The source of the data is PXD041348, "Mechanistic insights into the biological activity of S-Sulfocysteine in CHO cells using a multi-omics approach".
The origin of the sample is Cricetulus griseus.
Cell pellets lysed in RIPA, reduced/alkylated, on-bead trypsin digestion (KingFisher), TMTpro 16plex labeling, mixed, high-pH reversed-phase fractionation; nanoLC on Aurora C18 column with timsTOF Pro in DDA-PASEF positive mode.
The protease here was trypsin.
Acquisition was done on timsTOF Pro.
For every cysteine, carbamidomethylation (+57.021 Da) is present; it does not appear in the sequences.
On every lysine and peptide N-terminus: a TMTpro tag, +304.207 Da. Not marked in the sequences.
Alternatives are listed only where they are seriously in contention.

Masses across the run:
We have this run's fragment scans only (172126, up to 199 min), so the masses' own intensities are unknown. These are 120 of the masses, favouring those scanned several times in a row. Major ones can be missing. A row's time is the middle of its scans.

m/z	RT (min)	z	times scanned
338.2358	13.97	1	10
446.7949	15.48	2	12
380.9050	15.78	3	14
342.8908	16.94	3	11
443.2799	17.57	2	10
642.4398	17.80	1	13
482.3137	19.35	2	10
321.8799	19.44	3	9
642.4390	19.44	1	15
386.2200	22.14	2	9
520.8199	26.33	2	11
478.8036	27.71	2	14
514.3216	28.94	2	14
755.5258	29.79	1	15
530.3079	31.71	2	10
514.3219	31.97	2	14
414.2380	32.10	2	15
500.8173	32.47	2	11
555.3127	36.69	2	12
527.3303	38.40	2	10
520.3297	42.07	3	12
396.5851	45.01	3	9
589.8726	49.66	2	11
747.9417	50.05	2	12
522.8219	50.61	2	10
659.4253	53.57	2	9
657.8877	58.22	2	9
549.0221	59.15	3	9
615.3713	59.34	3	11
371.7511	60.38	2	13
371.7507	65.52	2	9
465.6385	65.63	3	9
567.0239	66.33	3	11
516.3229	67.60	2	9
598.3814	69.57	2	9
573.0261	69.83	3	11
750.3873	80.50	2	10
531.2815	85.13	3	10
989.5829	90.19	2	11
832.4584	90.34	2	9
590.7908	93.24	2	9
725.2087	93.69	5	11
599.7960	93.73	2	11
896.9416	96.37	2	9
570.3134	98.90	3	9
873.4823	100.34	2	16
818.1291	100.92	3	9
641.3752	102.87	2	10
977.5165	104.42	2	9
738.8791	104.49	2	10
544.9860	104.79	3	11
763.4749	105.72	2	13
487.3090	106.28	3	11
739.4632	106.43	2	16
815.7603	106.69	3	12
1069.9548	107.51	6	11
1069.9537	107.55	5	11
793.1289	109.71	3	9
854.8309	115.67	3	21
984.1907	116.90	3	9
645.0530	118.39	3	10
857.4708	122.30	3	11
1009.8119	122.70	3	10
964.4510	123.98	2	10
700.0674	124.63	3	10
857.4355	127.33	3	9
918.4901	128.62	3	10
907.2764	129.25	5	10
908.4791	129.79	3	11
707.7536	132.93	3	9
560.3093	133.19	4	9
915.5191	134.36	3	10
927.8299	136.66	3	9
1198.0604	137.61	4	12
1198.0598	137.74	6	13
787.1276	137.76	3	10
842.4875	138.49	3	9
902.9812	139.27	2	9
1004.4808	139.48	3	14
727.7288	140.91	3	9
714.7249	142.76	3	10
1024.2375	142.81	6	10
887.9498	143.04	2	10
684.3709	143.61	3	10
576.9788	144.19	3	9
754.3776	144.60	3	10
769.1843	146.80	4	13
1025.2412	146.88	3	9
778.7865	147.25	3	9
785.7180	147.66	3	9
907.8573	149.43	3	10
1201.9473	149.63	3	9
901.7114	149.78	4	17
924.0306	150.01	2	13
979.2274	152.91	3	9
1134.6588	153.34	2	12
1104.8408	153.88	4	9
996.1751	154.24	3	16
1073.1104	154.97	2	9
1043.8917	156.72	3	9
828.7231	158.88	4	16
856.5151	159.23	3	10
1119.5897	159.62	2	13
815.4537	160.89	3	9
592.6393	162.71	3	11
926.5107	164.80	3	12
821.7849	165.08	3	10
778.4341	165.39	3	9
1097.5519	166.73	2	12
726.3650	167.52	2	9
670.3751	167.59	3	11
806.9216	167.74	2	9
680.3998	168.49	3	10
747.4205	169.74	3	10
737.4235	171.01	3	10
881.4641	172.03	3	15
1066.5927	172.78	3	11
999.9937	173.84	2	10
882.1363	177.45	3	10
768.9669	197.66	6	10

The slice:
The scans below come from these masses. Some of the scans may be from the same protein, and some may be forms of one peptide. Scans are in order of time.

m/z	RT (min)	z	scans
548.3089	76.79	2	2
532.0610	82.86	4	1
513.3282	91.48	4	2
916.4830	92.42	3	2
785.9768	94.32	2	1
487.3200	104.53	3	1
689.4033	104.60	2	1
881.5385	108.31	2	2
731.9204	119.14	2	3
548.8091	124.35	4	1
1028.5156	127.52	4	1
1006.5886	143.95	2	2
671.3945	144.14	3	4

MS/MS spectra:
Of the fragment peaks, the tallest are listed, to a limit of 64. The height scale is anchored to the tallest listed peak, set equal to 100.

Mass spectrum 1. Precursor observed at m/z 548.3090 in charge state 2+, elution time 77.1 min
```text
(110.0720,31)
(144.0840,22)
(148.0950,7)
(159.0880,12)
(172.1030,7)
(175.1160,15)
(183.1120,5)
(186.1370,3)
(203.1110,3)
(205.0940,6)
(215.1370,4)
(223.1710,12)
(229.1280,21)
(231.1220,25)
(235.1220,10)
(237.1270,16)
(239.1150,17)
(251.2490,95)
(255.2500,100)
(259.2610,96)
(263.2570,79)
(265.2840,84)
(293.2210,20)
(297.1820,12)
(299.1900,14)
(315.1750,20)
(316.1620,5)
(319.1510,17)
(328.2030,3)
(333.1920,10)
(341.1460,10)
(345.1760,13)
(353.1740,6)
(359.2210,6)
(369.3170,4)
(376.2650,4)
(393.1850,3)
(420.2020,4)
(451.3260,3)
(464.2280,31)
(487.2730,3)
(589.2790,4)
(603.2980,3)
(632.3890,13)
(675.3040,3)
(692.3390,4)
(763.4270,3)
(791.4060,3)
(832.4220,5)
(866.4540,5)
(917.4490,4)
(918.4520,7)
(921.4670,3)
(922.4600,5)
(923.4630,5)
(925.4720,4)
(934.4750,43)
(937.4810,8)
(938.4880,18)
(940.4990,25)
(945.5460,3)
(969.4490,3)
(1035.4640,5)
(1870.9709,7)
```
Marked peaks: y(1) (175.1160); y(3)-18 (315.1750); y(3)-17 (316.1620); y(3) (333.1920); y(4) (464.2280); b(3) (632.3890); y(6)-17 (675.3040); y(6) (692.3390); b(4) (763.4270)
Rank 1: VIDMTGR
Confidence in the match: strong

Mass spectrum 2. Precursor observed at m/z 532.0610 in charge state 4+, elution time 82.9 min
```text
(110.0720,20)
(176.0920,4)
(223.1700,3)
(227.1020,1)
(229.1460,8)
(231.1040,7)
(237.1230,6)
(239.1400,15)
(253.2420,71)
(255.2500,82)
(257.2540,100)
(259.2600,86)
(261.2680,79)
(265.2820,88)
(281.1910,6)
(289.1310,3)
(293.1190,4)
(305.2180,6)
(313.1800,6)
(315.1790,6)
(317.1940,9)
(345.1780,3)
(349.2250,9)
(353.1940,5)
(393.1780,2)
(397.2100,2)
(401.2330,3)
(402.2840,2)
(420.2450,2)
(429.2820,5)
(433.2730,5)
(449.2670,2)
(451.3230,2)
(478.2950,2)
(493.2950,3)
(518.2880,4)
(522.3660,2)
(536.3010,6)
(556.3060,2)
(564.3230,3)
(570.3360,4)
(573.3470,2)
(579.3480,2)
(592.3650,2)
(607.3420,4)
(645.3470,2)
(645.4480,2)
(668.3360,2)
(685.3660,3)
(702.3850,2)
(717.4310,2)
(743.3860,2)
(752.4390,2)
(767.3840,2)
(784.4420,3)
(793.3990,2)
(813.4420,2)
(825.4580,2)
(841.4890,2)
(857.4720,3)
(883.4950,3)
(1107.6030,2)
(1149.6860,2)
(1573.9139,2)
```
Marked peaks: y(6)^2 (401.2330); b(2) (449.2670); b(3)-18 (518.2880); b(3) (536.3010); y(4) (573.3470); b(4) (607.3420); y(5)-17 (685.3660); y(5) (702.3850); y(6)-17 (784.4420); b(6) (793.3990); y(7)-17 (883.4950)
Rank 1: GSSAADKVVEEIRR
Confidence in the match: strong

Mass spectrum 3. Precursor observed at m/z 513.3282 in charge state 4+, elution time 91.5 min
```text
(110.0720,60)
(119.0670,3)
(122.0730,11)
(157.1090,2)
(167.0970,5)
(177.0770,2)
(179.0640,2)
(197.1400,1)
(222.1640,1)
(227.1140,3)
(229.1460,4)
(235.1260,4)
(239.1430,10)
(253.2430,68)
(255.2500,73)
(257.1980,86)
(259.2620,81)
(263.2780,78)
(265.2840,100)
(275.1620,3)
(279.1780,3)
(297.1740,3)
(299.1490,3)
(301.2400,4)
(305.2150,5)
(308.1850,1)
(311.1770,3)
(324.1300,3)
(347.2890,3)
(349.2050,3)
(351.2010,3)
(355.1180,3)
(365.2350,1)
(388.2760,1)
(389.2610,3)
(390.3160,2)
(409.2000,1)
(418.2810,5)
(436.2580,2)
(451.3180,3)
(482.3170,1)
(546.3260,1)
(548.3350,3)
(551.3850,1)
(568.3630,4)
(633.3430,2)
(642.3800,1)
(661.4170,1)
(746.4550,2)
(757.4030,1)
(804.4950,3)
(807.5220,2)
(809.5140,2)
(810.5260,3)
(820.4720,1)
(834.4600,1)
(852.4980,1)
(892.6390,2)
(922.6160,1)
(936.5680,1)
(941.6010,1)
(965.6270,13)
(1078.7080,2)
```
Marked peaks: imm H (110.0720); tag ion (305.2150); y(1) (451.3180); b(5)^2 (568.3630); b(3) (965.6270); b(4) (1078.7080)
Rank 1: LKDIGHEVVK
Confidence in the match: strong

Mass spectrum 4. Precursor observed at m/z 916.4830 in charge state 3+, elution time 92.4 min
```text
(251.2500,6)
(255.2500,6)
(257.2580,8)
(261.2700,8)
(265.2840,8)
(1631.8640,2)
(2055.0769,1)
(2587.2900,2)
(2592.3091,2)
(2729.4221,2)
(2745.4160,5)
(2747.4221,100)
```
Marked peaks: b(9) (1631.8640); y(16) (2055.0769); parent (2747.4221)
Rank 1: ICDFSNASKPQTIQESTGR
Confidence in the match: weak

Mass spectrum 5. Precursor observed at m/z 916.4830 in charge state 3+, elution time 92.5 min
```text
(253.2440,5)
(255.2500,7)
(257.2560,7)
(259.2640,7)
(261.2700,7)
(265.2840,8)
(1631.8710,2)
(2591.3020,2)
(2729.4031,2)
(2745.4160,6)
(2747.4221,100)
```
Marked peaks: b(9) (1631.8710); parent (2747.4221)
Rank 1: ICDFSNASKPQTIQESTGR
Confidence in the match: weak

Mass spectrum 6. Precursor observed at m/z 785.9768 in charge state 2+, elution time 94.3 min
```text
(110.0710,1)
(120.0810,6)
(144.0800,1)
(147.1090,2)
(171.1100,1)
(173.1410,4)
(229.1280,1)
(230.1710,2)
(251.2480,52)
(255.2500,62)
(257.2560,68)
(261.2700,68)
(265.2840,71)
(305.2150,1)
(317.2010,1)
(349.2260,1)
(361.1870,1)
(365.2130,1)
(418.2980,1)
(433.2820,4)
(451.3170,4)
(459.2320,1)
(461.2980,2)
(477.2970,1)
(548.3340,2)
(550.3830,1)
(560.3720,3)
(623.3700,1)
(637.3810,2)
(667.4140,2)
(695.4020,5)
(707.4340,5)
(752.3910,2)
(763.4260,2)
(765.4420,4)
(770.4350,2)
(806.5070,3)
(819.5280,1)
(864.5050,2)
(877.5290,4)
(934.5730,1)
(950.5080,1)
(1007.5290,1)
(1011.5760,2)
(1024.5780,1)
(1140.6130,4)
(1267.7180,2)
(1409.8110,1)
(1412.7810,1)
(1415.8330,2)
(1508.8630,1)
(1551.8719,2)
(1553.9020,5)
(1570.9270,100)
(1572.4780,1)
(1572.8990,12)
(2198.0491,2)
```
Marked peaks: imm F (120.0810); tag ion (305.2150); y(1) (451.3170); b(2) (461.2980); b(3) (560.3720); y(3) (637.3810); b(4) (707.4340); y(4) (765.4420); b(5) (806.5070); y(5) (864.5050); b(6) (934.5730); y(6) (1011.5760)
Rank 1: GVVFVQGEK
Confidence in the match: strong

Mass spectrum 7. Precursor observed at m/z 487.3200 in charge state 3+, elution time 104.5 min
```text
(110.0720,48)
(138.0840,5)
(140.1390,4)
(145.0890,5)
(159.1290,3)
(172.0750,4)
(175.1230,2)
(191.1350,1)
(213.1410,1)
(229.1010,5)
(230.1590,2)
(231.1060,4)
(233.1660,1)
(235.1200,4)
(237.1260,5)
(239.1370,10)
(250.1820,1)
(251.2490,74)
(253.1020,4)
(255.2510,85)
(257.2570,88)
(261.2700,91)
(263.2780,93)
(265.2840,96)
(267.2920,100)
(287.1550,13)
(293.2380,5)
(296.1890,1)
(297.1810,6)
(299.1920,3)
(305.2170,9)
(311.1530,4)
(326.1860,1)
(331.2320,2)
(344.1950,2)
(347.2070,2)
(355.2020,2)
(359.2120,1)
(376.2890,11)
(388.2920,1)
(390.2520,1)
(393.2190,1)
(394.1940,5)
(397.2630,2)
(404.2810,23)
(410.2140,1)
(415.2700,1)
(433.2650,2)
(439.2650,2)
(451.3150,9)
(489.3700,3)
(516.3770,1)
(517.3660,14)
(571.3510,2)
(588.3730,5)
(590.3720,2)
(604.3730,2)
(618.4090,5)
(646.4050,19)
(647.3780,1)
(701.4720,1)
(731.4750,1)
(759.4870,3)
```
Marked peaks: imm H (110.0720); a(1) (376.2890); b(1) (404.2810); y(1) (451.3150); a(2) (489.3700); b(2) (517.3660); y(2)-17 (571.3510); y(2) (588.3730); a(3) (618.4090); b(3) (646.4050); y(3) (701.4720); b(4) (759.4870)
Rank 1: VIEILHK
Confidence in the match: very strong

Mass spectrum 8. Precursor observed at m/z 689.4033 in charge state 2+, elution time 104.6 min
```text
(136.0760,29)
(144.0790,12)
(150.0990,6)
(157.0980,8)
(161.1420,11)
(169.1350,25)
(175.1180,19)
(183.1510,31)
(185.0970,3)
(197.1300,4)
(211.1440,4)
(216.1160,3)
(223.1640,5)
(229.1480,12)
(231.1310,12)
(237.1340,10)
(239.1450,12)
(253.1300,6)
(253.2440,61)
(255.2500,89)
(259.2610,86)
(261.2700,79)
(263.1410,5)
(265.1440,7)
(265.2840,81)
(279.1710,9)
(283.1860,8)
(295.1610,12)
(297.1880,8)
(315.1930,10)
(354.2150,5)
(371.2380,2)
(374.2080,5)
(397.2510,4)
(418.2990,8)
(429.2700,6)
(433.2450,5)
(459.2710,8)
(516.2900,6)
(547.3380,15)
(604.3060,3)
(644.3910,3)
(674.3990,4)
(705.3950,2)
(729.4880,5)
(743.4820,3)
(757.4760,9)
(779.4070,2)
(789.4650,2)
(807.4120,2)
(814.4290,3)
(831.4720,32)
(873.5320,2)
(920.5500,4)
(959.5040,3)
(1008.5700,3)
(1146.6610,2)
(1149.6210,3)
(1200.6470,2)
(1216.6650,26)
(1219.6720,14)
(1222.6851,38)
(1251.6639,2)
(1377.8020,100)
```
Marked peaks: imm Y (136.0760); y(1) (175.1180); y(3)-17 (354.2150); y(3) (371.2380); b(1) (418.2990); b(2) (547.3380); y(5)-17 (604.3060); b(3) (644.3910); b(4) (757.4760); y(7) (831.4720); b(5) (920.5500); parent (1377.8020)
Rank 1: LEPLYSPVR
Confidence in the match: strong

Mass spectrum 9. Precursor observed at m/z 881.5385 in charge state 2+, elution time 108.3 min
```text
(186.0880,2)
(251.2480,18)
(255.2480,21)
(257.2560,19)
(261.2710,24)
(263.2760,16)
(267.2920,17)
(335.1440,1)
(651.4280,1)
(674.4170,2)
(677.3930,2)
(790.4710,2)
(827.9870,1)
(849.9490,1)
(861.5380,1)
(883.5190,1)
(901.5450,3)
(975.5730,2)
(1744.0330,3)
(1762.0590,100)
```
Marked peaks: b(4) (674.4170); y(5) (861.5380); b(6)-18 (883.5190); b(6) (901.5450); y(6) (975.5730)
Rank 1: AQGIINPIEAK
Confidence in the match: strong

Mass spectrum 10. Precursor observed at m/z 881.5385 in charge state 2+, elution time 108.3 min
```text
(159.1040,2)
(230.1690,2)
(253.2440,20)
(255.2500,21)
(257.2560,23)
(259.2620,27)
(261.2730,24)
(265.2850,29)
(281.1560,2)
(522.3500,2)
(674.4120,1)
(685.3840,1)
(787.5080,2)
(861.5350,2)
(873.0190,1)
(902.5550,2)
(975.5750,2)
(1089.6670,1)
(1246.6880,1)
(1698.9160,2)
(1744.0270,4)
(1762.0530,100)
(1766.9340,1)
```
Same precursor as scan 9 and at about the same time. Recurring here: scan 9's b(4), y(5) and y(6).
Marked peaks: y(2) (522.3500); b(4) (674.4120); b(5) (787.5080); y(5) (861.5350); parent-17^2 (873.0190); y(6) (975.5750); parent (1762.0530)
Rank 1: AQGIINPIEAK
Confidence in the match: strong

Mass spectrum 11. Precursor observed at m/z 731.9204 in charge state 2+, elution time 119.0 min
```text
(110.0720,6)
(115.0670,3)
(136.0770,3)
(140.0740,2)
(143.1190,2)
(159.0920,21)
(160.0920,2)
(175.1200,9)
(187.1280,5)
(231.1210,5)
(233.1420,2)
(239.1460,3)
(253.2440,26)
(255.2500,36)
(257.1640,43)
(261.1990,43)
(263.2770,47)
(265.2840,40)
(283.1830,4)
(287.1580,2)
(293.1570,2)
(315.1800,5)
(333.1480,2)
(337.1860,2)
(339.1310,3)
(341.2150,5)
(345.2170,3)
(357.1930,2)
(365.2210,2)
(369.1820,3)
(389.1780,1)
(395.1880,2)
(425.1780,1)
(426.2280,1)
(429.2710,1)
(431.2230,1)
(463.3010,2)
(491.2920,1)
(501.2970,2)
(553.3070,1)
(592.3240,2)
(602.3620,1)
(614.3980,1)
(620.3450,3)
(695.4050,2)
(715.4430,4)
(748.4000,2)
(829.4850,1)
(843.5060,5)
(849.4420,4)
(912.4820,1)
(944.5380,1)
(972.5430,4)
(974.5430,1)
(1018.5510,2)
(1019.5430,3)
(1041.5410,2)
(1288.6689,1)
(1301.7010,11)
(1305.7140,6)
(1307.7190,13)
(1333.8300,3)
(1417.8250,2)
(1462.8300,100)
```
Marked peaks: imm W (159.0920); y(1) (175.1200); y(2)-17 (257.1640); a(1) (463.3010); b(1) (491.2920); y(6) (614.3980); b(2) (620.3450); y(7) (715.4430); b(3) (748.4000); y(8) (843.5060); b(4) (849.4420); y(9) (972.5430); b(6) (1019.5430); parent (1462.8300)
Rank 1: WEQTLGAVVR
Confidence in the match: very strong

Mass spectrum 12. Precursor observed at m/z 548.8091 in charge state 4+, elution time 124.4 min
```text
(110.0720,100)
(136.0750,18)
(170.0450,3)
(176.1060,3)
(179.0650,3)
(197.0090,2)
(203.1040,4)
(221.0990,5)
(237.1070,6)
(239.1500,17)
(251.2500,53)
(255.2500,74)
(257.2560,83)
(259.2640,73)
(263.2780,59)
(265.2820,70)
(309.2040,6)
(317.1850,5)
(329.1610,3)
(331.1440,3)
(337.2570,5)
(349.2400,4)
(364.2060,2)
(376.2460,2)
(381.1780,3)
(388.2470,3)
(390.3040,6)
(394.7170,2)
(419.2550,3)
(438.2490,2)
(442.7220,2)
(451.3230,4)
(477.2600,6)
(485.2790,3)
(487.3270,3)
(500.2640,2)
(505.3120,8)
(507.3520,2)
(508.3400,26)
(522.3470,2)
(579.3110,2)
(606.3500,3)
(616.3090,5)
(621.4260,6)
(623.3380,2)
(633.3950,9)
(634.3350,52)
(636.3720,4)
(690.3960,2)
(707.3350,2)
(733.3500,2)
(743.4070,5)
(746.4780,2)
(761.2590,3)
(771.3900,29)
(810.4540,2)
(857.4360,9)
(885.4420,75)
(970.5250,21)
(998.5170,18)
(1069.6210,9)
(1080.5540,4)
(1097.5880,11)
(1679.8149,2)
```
Marked peaks: imm H (110.0720); b(1) (376.2460); y(1) (451.3230); y(2) (508.3400); a(3) (606.3500); y(3) (621.4260); b(3) (634.3350); b(4) (771.3900); a(5) (857.4360); b(5) (885.4420); a(6) (970.5250); b(6) (998.5170); b(7)-17 (1080.5540); b(7) (1097.5880)
Rank 1: AEEHNIVFMPVIGK
Confidence in the match: strong

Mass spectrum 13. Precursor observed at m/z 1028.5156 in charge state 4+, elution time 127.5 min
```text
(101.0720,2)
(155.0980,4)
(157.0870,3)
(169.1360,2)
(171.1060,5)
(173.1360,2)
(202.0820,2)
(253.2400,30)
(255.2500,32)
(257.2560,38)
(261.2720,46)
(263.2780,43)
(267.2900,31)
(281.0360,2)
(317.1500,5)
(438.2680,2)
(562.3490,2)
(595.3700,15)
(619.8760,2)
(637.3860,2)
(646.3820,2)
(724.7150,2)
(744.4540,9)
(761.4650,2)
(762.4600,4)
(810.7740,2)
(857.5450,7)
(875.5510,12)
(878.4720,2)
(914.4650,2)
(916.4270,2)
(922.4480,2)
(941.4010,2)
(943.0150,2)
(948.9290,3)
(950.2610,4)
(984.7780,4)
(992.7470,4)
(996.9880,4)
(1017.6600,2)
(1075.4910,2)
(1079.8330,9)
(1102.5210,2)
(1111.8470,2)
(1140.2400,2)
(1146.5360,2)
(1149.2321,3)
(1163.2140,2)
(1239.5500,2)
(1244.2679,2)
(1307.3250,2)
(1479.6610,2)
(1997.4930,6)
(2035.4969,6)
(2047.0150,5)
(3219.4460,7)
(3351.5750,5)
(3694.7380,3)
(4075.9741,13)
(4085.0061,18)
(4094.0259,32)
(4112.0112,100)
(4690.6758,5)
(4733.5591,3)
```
Marked peaks: no ion series assigned
Rank 1: not identified

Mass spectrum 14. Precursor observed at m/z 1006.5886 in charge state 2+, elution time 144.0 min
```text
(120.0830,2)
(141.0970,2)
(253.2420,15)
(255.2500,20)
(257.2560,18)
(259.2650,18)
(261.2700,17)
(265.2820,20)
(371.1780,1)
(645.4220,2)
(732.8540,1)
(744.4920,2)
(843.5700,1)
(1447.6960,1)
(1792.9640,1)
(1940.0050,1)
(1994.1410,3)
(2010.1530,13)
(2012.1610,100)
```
Marked peaks: imm F (120.0830); b(4) (645.4220); b(5) (744.4920); b(6) (843.5700); parent (2012.1610)
Rank 1: GALVVVNDLGGDFK
Confidence in the match: weak

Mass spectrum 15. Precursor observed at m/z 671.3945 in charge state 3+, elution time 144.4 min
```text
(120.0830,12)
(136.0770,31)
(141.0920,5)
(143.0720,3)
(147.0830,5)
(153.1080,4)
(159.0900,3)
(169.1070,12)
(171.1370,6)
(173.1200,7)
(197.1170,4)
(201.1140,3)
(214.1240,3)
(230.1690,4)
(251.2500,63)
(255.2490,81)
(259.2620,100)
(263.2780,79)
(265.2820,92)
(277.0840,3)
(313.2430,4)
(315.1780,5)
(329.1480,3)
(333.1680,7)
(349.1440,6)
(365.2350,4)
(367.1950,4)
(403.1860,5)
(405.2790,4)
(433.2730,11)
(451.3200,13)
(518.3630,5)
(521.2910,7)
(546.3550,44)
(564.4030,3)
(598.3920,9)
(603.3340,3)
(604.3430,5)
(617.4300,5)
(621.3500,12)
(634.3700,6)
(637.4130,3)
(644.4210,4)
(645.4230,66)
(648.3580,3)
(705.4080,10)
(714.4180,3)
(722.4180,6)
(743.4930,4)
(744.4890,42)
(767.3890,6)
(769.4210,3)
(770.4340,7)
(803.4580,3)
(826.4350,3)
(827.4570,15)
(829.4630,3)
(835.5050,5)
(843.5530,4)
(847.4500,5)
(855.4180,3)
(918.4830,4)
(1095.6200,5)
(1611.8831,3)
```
Marked peaks: imm F (120.0830); a(2) (405.2790); b(2) (433.2730); y(1) (451.3200); a(3) (518.3630); b(3) (546.3550); y(2) (598.3920); a(4) (617.4300); b(4) (645.4230); b(5) (744.4890); y(4) (770.4340); y(5) (827.4570); b(6) (843.5530)
Rank 1: GALVVVNDLGGDFK
Confidence in the match: very strong

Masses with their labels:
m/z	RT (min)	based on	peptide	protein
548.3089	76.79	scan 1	VIDMTGR	Tfip11
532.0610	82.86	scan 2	GSSAADKVVEEIRR	Peroxisomal multifunctional enzyme type 2 (A0A061IM51)
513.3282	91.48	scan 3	LKDIGHEVVK	Peroxisomal multifunctional enzyme type 2 (A0A061IM51)
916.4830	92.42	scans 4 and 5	ICDFSNASKPQTIQESTGR (uncertain)	Peroxisomal multifunctional enzyme type 2 (A0A061IM51), if the peptide is right
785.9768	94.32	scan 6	GVVFVQGEK	Tfip11
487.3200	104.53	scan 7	VIEILHK	Peroxisomal multifunctional enzyme type 2 (A0A061IM51)
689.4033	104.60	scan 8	LEPLYSPVR	Tfip11
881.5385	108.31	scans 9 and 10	AQGIINPIEAK	Tfip11
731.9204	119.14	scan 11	WEQTLGAVVR	Peroxisomal multifunctional enzyme type 2 (A0A061IM51)
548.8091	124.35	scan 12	AEEHNIVFMPVIGK	Tfip11
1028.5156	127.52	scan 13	unknown	-
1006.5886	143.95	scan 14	GALVVVNDLGGDFK (uncertain)	Peroxisomal multifunctional enzyme type 2 (A0A061IM51), if the peptide is right
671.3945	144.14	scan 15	GALVVVNDLGGDFK	Peroxisomal multifunctional enzyme type 2 (A0A061IM51)

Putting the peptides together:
- Scans 1, 6, 8, 9, 10 and 12: 5 peptides of Tuftelin-interacting protein 11 (Tfip11, G3HTC0). These scans cover residues 172-182, 268-274, 563-571, 781-794 and 814-822 of its 837 residues.
- Scans 2, 3, 7, 11 and 15: 5 peptides of Peroxisomal multifunctional enzyme type 2 (H671_2g5588, A0A061IM51). These scans cover residues 33-46, 51-64, 249-258, 295-301 and 674-683 of its 775 residues. Scans 4, 5 and 14 may belong here too.